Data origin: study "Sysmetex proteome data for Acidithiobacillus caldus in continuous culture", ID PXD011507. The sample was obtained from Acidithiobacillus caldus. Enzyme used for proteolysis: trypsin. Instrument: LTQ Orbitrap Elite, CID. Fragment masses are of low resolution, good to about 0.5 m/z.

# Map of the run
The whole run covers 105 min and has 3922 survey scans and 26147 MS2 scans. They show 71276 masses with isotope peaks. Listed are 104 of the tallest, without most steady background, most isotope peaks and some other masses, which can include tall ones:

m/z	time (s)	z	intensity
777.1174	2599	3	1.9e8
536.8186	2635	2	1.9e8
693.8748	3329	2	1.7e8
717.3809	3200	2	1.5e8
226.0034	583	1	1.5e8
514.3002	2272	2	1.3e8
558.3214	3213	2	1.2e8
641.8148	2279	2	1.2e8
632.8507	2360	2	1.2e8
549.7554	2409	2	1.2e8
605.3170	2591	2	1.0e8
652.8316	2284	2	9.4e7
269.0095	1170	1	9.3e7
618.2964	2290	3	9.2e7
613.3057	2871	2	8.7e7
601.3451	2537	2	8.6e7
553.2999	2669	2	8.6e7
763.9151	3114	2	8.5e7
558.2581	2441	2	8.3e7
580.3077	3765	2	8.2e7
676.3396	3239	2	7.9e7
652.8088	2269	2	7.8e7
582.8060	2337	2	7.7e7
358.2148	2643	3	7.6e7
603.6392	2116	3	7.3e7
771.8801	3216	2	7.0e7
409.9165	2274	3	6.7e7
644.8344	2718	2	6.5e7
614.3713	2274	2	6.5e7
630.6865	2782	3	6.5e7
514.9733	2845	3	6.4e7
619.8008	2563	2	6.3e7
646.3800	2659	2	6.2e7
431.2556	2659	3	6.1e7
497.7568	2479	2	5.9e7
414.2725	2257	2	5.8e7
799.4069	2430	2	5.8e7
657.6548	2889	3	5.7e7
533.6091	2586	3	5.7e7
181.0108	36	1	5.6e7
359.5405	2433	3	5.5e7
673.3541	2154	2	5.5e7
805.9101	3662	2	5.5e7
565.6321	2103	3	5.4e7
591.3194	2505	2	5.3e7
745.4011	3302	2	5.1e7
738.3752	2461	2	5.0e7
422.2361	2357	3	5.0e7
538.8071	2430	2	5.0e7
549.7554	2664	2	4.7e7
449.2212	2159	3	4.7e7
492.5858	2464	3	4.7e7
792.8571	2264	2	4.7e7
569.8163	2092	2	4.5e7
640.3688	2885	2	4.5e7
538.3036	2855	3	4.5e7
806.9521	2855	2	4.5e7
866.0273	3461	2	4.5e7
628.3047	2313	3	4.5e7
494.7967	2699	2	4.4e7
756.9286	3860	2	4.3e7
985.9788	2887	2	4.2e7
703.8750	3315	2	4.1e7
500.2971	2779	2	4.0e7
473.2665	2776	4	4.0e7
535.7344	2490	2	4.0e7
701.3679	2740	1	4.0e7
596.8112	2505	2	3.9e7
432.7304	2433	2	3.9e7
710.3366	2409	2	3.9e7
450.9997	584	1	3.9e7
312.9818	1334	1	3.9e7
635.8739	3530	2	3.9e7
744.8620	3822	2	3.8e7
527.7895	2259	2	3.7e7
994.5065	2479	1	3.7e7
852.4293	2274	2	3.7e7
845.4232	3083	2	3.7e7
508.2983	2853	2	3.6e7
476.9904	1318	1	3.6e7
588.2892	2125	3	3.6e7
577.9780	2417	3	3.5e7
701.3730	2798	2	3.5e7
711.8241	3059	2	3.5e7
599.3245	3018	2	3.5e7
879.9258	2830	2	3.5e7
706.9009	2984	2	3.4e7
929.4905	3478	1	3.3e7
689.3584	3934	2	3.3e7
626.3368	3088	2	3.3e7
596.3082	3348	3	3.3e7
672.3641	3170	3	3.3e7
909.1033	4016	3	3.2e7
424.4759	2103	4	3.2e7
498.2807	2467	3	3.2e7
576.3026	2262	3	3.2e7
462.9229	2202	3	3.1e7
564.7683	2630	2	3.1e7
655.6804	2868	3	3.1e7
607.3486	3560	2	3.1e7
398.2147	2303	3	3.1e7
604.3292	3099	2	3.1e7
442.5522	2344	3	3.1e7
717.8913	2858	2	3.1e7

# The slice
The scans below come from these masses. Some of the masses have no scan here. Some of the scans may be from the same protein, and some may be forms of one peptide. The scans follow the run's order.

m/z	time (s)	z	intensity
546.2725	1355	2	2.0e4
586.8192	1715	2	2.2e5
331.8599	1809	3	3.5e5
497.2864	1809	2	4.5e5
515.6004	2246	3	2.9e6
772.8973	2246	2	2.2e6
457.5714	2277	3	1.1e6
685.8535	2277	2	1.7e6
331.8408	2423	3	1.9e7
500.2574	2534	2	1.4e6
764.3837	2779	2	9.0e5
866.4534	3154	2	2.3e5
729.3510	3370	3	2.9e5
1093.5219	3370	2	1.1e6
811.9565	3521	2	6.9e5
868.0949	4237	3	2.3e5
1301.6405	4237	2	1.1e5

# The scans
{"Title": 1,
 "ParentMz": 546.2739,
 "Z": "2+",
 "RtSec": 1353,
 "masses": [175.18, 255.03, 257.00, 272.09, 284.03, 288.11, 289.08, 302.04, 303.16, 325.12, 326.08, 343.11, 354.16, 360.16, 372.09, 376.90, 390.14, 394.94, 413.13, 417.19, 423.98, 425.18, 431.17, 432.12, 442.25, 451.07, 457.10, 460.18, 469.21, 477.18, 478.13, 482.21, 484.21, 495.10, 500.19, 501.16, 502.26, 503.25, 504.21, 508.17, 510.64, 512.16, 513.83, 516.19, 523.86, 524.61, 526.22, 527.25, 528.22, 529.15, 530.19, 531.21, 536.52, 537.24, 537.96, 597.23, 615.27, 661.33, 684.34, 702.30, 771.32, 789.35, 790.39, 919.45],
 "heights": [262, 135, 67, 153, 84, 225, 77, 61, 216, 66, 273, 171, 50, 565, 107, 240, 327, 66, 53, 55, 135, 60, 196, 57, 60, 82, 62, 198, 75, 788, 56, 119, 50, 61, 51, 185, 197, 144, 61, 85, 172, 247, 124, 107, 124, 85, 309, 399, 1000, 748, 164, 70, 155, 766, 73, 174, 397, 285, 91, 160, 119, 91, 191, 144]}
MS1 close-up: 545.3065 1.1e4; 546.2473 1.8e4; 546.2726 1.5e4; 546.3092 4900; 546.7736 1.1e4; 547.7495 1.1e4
Fragment matches: y1+ +R (175.18) | y3+ +GA (303.16) | y4+ +S (390.14) | y5+ +S (477.18) | y7+ +LA (661.33) | y8+ +E (790.39) | y9+ +E (919.45) | b3+ +ATE (302.04) | b4+ +E (431.17) | b6+ +LA (615.27) | b7+ +S (702.30) | b8+ +S (789.35) | b3-H2O+ (284.03) | b4-H2O+ (413.13) | b5-H2O+ (526.22) | b6-H2O+ (597.23) | b7-H2O+ (684.34) | b8-H2O+ (771.32) | y5-NH3+ or y9++ (460.18) | prec-H2O++ (537.24) | b4+ isotope (432.12) | y5+ isotope (478.13)
Assignment: ATEELASSGAR
Certainty: confident
Source protein: Plasma-membrane proton-efflux P-type ATPase (BAE27_12255, A0A1E7YKE5)

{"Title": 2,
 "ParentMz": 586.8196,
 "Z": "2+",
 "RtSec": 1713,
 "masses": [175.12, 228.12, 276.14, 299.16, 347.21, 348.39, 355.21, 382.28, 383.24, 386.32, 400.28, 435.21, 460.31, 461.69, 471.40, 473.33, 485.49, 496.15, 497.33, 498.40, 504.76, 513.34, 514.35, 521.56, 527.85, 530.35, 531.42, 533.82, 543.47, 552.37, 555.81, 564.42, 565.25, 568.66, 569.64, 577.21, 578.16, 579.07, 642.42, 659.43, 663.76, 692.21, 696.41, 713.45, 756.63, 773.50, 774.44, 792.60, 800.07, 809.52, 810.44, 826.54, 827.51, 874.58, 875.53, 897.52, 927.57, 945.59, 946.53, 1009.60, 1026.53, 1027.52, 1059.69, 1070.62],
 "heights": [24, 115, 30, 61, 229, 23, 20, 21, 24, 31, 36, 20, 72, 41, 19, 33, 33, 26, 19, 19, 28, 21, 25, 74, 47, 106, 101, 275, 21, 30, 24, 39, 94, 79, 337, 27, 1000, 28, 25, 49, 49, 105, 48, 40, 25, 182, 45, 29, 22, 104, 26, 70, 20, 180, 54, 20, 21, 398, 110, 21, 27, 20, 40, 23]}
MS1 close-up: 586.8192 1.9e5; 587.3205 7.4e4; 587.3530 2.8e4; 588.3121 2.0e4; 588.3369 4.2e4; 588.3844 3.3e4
Fragment matches: y2+ +EK (276.14) | y3+ +A (347.21) | y4+ +I (460.31) | y5+ +A (531.42) | y6+ +Q (659.43) | y7+ +N (773.50) | y8+ +T (874.58) | y9+ +A (945.59) | y9++ (473.33) | y10+ +N (1059.69) | y10++ (530.35) | b2+ +IN (228.12) | b3+ +A (299.16) | b4+ +T (400.28) | b7+ +NQA (713.45) | b8+ +I (826.54) | b9+ +A (897.52) | b10+ +E (1026.53) | y5-H2O+ (513.34) | y9-H2O+ (927.57) | b4-H2O+ (382.28) | b4-NH3+ (383.24) | b7-NH3+ (696.41) | b8-NH3+ (809.52) | b10-NH3+ (1009.60) | prec-H2O++ (578.16) | y7+ isotope (774.44) | b8-NH3+ isotope (810.44) | b8+ isotope (827.51) | y8+ isotope (875.53) | y9+ isotope (946.53) | b10+ isotope (1027.52)
Assignment: INATNQAIAEK
Certainty: confident
Source protein: Outer membrane protein assembly factor BamA (bamA, A0A1E7YJW5)

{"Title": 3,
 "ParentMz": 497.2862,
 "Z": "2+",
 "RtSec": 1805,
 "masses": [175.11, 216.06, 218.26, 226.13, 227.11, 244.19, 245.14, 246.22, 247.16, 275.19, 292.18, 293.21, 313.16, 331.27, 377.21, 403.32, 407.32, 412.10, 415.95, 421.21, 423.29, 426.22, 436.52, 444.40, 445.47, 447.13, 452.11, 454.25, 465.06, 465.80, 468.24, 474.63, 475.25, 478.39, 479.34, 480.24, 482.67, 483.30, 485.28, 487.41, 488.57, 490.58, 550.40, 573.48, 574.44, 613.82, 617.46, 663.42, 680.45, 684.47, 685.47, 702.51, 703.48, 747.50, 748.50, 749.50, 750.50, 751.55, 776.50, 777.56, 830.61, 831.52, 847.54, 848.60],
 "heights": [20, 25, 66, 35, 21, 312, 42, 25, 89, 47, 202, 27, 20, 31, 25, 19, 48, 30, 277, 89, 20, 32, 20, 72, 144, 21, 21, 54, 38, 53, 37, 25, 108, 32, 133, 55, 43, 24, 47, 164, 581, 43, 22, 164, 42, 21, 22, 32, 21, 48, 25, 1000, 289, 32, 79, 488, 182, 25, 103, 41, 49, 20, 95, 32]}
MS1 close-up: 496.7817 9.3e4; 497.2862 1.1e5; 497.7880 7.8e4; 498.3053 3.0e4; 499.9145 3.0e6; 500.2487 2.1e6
Fragment matches: y2+ +AK (218.26) | y3+ +I (331.27) | y4+ +L (444.40) | y5+ +E (573.48) | y6+ +E (702.51) | y7+ +K (830.61) | y7++ (415.95) | b2+ +YK (292.18) | b3+ +E (421.21) | b4+ +E (550.40) | b5+ +L (663.42) | b6+ +I (776.50) | b7+ +A (847.54) | y6-H2O+ (684.47) | b2-NH3+ (275.19) | b3-H2O+ (403.32) | a6+ (748.50) | prec-H2O++ (488.57) | y5+ isotope (574.44) | y6+ isotope (703.48) | b6+ isotope (777.56) | y7+ isotope (831.52) | b7+ isotope (848.60)
Assignment: YKEELIAK
Certainty: confident
Source protein: Small ribosomal subunit protein uS7 (rpsG, A0A1E7YQM9)

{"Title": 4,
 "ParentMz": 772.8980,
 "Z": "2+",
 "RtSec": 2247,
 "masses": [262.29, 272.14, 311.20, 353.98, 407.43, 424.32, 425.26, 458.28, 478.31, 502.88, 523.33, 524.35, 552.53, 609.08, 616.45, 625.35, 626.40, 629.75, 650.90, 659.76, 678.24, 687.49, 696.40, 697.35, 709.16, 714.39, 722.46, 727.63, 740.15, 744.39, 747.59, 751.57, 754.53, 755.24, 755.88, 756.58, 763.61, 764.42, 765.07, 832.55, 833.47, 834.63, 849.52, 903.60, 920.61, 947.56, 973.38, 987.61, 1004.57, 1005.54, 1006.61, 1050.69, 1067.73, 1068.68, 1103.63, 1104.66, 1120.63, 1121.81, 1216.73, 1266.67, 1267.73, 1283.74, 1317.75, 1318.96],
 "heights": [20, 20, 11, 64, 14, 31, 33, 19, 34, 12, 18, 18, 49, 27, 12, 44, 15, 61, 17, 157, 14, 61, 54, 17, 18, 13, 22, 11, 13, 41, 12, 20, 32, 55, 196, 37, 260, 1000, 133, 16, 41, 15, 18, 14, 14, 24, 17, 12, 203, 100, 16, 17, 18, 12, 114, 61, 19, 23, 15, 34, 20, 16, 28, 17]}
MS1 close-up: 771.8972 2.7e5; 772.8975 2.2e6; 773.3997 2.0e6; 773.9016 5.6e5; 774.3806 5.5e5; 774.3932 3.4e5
Fragment matches: y2+ +SR (262.29) | y4+ +SE (478.31) | y5+ +F (625.35) | y6+ +A (696.40) | y7+ +H (833.47) | y8+ +N (947.56) | y9+ +G (1004.57) | y10+ +V (1103.63) | y10++ (552.53) | y11++ +I (609.08) | y12+ +T (1317.75) | y12++ (659.76) | b9+ (920.61) | b12+ +FSE (1283.74) | b4-H2O+ (424.32) | b12-NH3+ (1266.67) | y5+ isotope (626.40) | y6+ isotope (697.35) | y7+ isotope (834.63) | y9+ isotope (1005.54) | y10+ isotope (1104.66) | b12-NH3+ isotope (1267.73)
Assignment: QVTIVGNHAFSESR
Certainty: confident
Source protein: Outer membrane protein assembly factor BamA (bamA, A0A1E7YJW5)

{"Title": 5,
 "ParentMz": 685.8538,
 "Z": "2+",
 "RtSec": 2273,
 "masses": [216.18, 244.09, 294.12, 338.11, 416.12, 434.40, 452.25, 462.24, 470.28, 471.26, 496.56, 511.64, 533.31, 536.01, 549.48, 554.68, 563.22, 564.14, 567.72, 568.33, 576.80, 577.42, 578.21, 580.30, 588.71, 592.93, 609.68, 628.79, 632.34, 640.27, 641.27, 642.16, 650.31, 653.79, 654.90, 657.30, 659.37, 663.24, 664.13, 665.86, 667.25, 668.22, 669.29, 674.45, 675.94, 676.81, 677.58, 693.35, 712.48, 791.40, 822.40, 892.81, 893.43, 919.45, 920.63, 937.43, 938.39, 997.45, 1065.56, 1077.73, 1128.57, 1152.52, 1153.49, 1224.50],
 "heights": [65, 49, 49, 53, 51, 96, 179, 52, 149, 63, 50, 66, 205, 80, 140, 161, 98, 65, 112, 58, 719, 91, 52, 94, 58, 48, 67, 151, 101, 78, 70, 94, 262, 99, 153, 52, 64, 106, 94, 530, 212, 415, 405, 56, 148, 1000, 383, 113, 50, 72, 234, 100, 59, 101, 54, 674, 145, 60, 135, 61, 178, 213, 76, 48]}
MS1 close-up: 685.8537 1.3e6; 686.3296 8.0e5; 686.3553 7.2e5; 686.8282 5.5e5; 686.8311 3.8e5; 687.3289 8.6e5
Fragment matches: y2+ +FK (294.12) | y4+ +GT (452.25) | y5+ +Q (580.30) | y6+ +L (693.35) | y7+ +E (822.40) | y8+ +D (937.43) | y9+ +K (1065.56) | y9++ (533.31) | y10+ +S (1152.52) | y10++ (576.80) | b7+ (791.40) | b8+ +Q (919.45) | b11+ +GTF (1224.50) | y5-NH3+ (563.22) | y10-H2O++ (567.72) | b4-H2O+ (416.12) | y11++ or a6+ (650.31) | prec-H2O++ (676.81) | b8+ isotope (920.63) | y8+ isotope (938.39) | y10+ isotope (1153.49)
Assignment: AFSKDELQGTFK
Certainty: confident
Source protein: Outer membrane protein assembly factor BamA (bamA, A0A1E7YJW5)

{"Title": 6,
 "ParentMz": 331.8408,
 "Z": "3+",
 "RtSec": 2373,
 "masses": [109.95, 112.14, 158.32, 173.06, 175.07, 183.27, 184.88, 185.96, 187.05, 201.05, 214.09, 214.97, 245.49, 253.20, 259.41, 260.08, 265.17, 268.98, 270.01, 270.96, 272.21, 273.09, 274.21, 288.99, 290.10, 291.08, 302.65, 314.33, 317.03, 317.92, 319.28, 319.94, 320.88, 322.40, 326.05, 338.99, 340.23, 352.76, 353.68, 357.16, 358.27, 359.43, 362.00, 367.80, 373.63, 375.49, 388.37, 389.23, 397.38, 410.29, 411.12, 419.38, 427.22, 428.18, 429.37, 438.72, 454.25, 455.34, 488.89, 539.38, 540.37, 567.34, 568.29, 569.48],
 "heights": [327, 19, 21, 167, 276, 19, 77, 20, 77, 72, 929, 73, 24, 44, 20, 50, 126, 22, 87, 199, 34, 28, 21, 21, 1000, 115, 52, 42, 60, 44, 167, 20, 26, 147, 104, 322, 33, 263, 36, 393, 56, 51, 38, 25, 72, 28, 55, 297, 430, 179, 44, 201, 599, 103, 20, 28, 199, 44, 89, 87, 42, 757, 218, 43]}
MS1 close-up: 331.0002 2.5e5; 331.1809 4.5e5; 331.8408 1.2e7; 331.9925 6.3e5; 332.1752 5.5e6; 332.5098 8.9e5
Fragment matches: no assignments
Assignment: unidentified

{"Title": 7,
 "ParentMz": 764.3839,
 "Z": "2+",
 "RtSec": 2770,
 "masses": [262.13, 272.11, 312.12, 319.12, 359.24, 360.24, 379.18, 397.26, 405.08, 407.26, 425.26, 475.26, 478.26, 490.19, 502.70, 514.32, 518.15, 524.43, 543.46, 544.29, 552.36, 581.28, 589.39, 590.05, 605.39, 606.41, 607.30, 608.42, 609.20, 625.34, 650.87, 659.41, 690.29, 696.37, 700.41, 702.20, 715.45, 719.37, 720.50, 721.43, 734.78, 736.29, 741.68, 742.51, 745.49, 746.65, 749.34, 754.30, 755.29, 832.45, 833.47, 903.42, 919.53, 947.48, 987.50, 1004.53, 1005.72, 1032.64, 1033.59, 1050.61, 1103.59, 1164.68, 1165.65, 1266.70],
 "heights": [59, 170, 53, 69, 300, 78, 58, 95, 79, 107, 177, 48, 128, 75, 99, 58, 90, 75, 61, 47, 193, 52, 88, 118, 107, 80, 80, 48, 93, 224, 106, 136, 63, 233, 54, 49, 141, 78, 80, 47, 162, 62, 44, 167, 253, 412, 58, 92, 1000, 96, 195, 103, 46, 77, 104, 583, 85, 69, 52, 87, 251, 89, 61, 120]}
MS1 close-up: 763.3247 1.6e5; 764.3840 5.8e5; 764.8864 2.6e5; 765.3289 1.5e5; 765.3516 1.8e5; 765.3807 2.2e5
Against scan 4, the neutral mass is about 17.03 Da lighter. Recurring here: scan 4's y5+, y6+, y7+, y8+, y9+, y10+, y10++ and y12++. Shifted by that mass: scan 4's b9+ to 903.42, b12+ to 1266.70.
Fragment matches: y2+ +SR (262.13) | y4+ +SE (478.26) | y5+ +F (625.34) | y6+ +A (696.37) | y7+ +H (833.47) | y8+ +N (947.48) | y9+ +G (1004.53) | y9++ (502.70) | y10+ +V (1103.59) | y10++ (552.36) | y12++ +TI (659.41) | b3+ +[-17.0265]-QVT (312.12) | b4+ +I (425.26) | b5+ +V (524.43) | b6+ +G (581.28) | b8+ +NH (832.45) | b9+ +A (903.42) | b10+ +F (1050.61) | b12+ +SE (1266.70) | y5-H2O+ (607.30) | y9-NH3+ (987.50) | b4-H2O+ (407.26) | b10-H2O+ (1032.64) | a4+ (397.26) | prec-H2O++ (755.29) | y9+ isotope (1005.72)
Assignment: [-17.0265]-QVTIVGNHAFSESR
Certainty: confident
Source protein: Outer membrane protein assembly factor BamA (bamA, A0A1E7YJW5)

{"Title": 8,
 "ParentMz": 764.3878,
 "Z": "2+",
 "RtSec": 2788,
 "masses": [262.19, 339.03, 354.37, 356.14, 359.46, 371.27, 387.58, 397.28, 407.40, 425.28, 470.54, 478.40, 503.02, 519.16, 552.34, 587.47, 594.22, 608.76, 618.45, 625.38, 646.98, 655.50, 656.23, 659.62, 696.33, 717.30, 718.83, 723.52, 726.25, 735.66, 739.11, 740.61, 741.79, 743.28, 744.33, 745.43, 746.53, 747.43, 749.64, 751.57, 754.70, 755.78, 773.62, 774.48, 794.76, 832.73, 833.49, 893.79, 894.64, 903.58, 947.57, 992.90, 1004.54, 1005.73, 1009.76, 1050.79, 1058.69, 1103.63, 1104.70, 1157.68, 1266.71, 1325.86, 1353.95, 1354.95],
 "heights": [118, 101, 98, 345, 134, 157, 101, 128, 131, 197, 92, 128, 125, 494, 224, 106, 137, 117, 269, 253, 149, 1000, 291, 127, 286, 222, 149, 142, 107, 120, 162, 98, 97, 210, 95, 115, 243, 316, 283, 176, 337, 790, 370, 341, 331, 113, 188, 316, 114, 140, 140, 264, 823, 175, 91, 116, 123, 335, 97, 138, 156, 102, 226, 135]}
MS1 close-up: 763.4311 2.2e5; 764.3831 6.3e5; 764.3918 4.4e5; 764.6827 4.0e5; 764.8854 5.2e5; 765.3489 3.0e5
The same precursor as scan 7 and at about the same time. Recurring here: scan 7's y6+, y7+, y8+, y9+, y9++, y10+, y10++ and y12++.
Fragment matches: y2+ +SR (262.19) | y4+ +SE (478.40) | y5+ +F (625.38) | y6+ +A (696.33) | y7+ +H (833.49) | y8+ +N (947.57) | y9+ +G (1004.54) | y9++ (503.02) | y10+ +V (1103.63) | y10++ (552.34) | y12++ +TI (659.62) | b4+ (425.28) | b9+ (903.58) | b12+ +FSE (1266.71) | b4-H2O+ (407.40) | a4+ (397.28) | prec-H2O++ (755.78) | y9+ isotope (1005.73) | y10+ isotope (1104.70)
Assignment: [-17.0265]-QVTIVGNHAFSESR
Certainty: confident
Source protein: Outer membrane protein assembly factor BamA (bamA, A0A1E7YJW5)

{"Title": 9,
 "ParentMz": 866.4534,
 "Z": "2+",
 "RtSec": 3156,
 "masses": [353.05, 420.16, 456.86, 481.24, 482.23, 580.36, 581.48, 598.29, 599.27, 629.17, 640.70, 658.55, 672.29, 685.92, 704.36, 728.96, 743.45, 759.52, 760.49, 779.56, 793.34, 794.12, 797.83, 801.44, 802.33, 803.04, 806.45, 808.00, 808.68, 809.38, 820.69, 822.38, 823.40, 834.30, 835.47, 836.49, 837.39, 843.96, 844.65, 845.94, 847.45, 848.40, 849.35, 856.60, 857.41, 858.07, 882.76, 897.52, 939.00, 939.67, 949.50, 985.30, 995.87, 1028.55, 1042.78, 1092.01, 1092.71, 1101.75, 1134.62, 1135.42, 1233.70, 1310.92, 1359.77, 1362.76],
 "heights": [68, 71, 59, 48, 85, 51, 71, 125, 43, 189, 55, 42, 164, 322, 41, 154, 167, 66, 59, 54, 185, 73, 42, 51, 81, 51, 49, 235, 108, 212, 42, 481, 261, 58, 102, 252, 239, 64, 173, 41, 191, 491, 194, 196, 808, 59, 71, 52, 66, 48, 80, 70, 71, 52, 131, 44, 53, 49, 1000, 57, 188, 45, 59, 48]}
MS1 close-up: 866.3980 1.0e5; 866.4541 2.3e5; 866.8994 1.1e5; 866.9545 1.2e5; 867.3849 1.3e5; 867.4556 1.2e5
Fragment matches: y6+ (658.55) | y7+ +T (759.52) | y10+ +PYD (1134.62) | y11+ +V (1233.70) | y12+ +E (1362.76) | y15++ +LGA (802.33) | b6+ (598.29) | y8-H2O+ (856.60) | b5-H2O+ (481.24) | b5-NH3+ (482.23) | b6-H2O+ (580.36) | b6-NH3+ (581.48) | prec-H2O++ (857.41) | b6+ isotope (599.27)
Assignment: QLGAEVPYDTAVAIER
Certainty: fairly confident
Source protein: GTPase Era (era, A0A1E7YQ08)

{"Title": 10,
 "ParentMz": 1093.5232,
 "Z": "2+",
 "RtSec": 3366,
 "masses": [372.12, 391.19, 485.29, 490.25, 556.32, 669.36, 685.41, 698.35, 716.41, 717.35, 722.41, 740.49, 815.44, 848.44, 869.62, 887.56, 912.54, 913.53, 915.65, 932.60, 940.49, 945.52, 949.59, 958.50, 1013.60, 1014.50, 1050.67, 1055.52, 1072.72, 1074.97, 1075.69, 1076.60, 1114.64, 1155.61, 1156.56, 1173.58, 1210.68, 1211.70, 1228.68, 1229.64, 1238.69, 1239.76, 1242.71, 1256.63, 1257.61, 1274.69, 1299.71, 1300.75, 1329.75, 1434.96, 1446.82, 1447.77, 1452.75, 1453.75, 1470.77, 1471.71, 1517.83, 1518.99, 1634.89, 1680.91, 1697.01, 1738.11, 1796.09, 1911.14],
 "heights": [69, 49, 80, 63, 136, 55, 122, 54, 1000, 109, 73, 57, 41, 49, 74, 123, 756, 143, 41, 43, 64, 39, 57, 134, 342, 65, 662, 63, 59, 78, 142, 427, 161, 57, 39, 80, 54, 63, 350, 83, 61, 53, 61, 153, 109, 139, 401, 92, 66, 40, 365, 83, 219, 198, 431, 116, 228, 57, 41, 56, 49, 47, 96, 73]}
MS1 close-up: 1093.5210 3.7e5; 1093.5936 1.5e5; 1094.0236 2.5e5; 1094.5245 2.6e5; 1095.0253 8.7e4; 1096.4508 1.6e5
Fragment matches: y3+ +DEK (391.19) | y4+ +V (490.25) | y6+ +PE (716.41) | y7+ +V (815.44) | y8+ +P (912.54) | y9+ +T (1013.60) | y10+ +T (1114.64) | y11+ +N (1228.68) | y12+ +A (1299.71) | y13+ +F (1446.82) | y14+ +A (1517.83) | y15+ +Y (1680.91) | b6+ (669.36) | b7+ +A (740.49) | b8+ +F (887.56) | b9+ +A (958.50) | b10+ +N (1072.72) | b11+ +T (1173.58) | b12+ +T (1274.69) | b14+ +PV (1470.77) | b16+ +PE (1697.01) | b17+ +V (1796.09) | b18+ +D (1911.14) | y6-H2O+ (698.35) | y11-H2O+ (1210.68) | y11-NH3+ (1211.70) | b7-H2O+ (722.41) | b9-H2O+ (940.49) | b10-NH3+ (1055.52) | b11-H2O+ (1155.61) | b12-H2O+ (1256.63) | b14-H2O+ (1452.75) | y6+ isotope (717.35) | y8+ isotope (913.53) | y9+ isotope (1014.50) | y11+ isotope (1229.64) | y12+ isotope (1300.75) | y13+ isotope (1447.77) | b14+ isotope (1471.71) | y14+ isotope (1518.99)
Assignment: LGDYGYAFANTTPVPEVDEK
Certainty: confident
Source protein: Outer membrane protein assembly factor BamA (bamA, A0A1E7YJW5)

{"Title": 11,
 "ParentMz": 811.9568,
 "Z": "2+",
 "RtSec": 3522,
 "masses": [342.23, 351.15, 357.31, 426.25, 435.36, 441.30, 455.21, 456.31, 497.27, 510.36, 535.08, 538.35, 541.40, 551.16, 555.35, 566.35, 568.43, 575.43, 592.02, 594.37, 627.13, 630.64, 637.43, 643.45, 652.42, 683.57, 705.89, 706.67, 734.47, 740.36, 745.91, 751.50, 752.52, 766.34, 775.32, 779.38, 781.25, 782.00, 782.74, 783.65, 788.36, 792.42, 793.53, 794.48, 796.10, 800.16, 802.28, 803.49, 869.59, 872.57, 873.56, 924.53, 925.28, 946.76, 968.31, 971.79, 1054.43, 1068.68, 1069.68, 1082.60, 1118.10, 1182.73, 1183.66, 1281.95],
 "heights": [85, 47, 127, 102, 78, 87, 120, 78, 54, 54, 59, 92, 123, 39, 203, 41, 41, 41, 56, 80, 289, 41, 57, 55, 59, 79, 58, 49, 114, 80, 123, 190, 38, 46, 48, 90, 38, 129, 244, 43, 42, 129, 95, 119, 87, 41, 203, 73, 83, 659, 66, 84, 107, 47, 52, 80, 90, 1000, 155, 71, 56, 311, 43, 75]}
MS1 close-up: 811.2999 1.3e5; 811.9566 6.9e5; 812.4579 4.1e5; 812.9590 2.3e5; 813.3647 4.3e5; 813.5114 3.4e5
Fragment matches: y5+ (575.43) | y8+ +PSL (872.57) | y10+ +PV (1068.68) | y11+ +N (1182.73) | y11++ (592.02) | y13++ +EV (705.89) | b3+ +VLE (342.23) | b4+ +V (441.30) | b5+ +N (555.35) | b6+ +P (652.42) | b7+ +V (751.50) | b5-NH3+ (538.35) | b7-NH3+ (734.47) | b7+ isotope (752.52) | y8+ isotope (873.56) | y10+ isotope (1069.68) | y11+ isotope (1183.66)
Assignment: VLEVNPVPSLEGIEK
Certainty: confident
Source protein: Alpha-L-glutamate ligase (BAE27_11920, A0A1E7YKT7)

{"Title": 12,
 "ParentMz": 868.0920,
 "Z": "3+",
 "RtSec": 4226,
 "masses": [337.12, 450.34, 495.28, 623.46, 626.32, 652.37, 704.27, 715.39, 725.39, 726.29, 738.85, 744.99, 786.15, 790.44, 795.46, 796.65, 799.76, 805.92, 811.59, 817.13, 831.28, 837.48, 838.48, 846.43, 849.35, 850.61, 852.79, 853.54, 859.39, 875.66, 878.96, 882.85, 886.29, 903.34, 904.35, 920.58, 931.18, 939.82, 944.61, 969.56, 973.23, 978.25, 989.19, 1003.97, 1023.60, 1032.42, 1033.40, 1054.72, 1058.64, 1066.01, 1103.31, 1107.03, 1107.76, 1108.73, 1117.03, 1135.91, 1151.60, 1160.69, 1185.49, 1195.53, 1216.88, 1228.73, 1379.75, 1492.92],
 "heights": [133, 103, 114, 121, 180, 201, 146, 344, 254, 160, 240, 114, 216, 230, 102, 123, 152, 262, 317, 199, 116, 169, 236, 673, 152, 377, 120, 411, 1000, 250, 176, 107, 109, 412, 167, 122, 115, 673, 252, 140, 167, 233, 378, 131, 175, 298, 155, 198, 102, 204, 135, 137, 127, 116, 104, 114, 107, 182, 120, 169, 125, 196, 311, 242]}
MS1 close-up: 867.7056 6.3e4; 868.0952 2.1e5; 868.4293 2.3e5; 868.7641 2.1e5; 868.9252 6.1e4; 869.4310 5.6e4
Fragment matches: y4+ (495.28) | y6+ +GY (715.39) | y7+ +M (846.43) | y8+ +G (903.34) | y9+ +E (1032.42) | y10+ +Y (1195.53) | y13++ +QQQ (790.44) | y15++ +GL (875.66) | y16++ +Q (939.82) | y17++ +V (989.19) | y21++ (1216.88) | b6+ (626.32) | b7+ +V (725.39) | b8+ +Q (853.54) | b10+ +GL (1023.60) | b14++ (786.15) | b15++ +E (850.61) | b16++ +G (878.96) | b17++ +M (944.61) | b18++ +G (973.23) | b19++ +Y (1054.72) | b22++ +YNA (1228.73) | y8+ isotope (904.35) | y9+ isotope (1033.40)
Assignment: AVLDQVVQGLQQQYEGMGYYNAK
Certainty: confident
Source protein: Outer membrane protein assembly factor BamA (bamA, A0A1E7YJW5)

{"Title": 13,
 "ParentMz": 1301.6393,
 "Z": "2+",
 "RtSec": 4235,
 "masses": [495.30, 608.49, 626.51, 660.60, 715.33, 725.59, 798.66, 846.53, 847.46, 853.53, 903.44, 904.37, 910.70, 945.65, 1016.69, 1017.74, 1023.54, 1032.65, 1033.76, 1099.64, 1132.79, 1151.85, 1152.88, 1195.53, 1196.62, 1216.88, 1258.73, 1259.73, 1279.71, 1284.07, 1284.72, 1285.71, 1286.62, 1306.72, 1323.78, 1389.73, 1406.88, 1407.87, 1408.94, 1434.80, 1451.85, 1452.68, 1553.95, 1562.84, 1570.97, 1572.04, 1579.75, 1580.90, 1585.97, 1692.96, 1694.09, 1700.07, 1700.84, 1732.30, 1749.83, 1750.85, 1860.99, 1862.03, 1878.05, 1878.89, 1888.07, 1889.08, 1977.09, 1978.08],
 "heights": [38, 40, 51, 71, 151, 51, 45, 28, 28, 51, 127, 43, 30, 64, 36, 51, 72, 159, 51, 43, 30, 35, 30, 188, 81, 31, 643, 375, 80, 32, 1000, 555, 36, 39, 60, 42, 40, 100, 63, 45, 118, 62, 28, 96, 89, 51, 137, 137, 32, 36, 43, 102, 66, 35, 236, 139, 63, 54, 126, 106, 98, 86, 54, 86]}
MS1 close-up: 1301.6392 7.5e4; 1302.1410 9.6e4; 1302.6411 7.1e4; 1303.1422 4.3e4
The same neutral mass as scan 12, at another charge and at about the same time. Recurring here: that scan's b10+, y4+, y6+, y7+, y8+, y9+, y10+ and y21++.
Fragment matches: y4+ (495.30) | y6+ +GY (715.33) | y7+ +M (846.53) | y8+ +G (903.44) | y9+ +E (1032.65) | y10+ +Y (1195.53) | y11+ +Q (1323.78) | y12+ +Q (1451.85) | y13+ +Q (1579.75) | y14+ +L (1692.96) | y15+ +G (1749.83) | y16+ +Q (1878.05) | y17+ +V (1977.09) | y21++ (1216.88) | b6+ (626.51) | b7+ +V (725.59) | b8+ +Q (853.53) | b9+ +G (910.70) | b10+ +L (1023.54) | b11+ +Q (1151.85) | b12+ +Q (1279.71) | b13+ +Q (1407.87) | b14+ +Y (1570.97) | b15+ +E (1700.07) | b17+ +GM (1888.07) | y11-NH3+ (1306.72) | y12-NH3+ (1434.80) | y13-NH3+ (1562.84) | y16-NH3+ (1860.99) | b6-H2O+ (608.49) | b13-H2O+ (1389.73) | b14-NH3+ (1553.95) | y8+ isotope (904.37) | y9+ isotope (1033.76) | b11+ isotope (1152.88) | y10+ isotope (1196.62) | b13+ isotope (1408.94) | y12+ isotope (1452.68) | b14+ isotope (1572.04) | y13+ isotope (1580.90) | y14+ isotope (1694.09) | y15+ isotope (1750.85) | y16-NH3+ isotope (1862.03) | y16+ isotope (1878.89) | b17+ isotope (1889.08)
Assignment: AVLDQVVQGLQQQYEGMGYYNAK
Certainty: confident
Source protein: Outer membrane protein assembly factor BamA (bamA, A0A1E7YJW5)

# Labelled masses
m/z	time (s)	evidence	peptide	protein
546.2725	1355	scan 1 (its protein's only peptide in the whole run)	ATEELASSGAR	Plasma-membrane proton-efflux P-type ATPase (A0A1E7YKE5) (rests on one peptide)
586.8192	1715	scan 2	INATNQAIAEK	bamA
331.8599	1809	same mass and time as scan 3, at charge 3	YKEELIAK	rpsG
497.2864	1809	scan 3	YKEELIAK	rpsG
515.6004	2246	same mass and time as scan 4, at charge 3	QVTIVGNHAFSESR	bamA
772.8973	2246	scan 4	QVTIVGNHAFSESR	bamA
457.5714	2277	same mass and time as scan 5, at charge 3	AFSKDELQGTFK	bamA
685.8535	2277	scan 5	AFSKDELQGTFK	bamA
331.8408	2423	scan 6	unassigned	-
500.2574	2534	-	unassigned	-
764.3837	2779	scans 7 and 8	[-17.0265]-QVTIVGNHAFSESR	bamA
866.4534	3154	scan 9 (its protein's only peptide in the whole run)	QLGAEVPYDTAVAIER	era (rests on one peptide)
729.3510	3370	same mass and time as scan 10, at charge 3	LGDYGYAFANTTPVPEVDEK	bamA
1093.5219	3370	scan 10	LGDYGYAFANTTPVPEVDEK	bamA
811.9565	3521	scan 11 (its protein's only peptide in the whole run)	VLEVNPVPSLEGIEK	Alpha-L-glutamate ligase (A0A1E7YKT7) (rests on one peptide)
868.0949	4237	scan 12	AVLDQVVQGLQQQYEGMGYYNAK	bamA
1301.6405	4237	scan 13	AVLDQVVQGLQQQYEGMGYYNAK	bamA

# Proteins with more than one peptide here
- Scans 2, 4, 5, 7, 8, 10, 12 and 13: 5 peptides of Outer membrane protein assembly factor BamA (bamA, A0A1E7YJW5). These scans cover residues 115-126, 139-161, 190-203 and 312-342 of its 781 residues.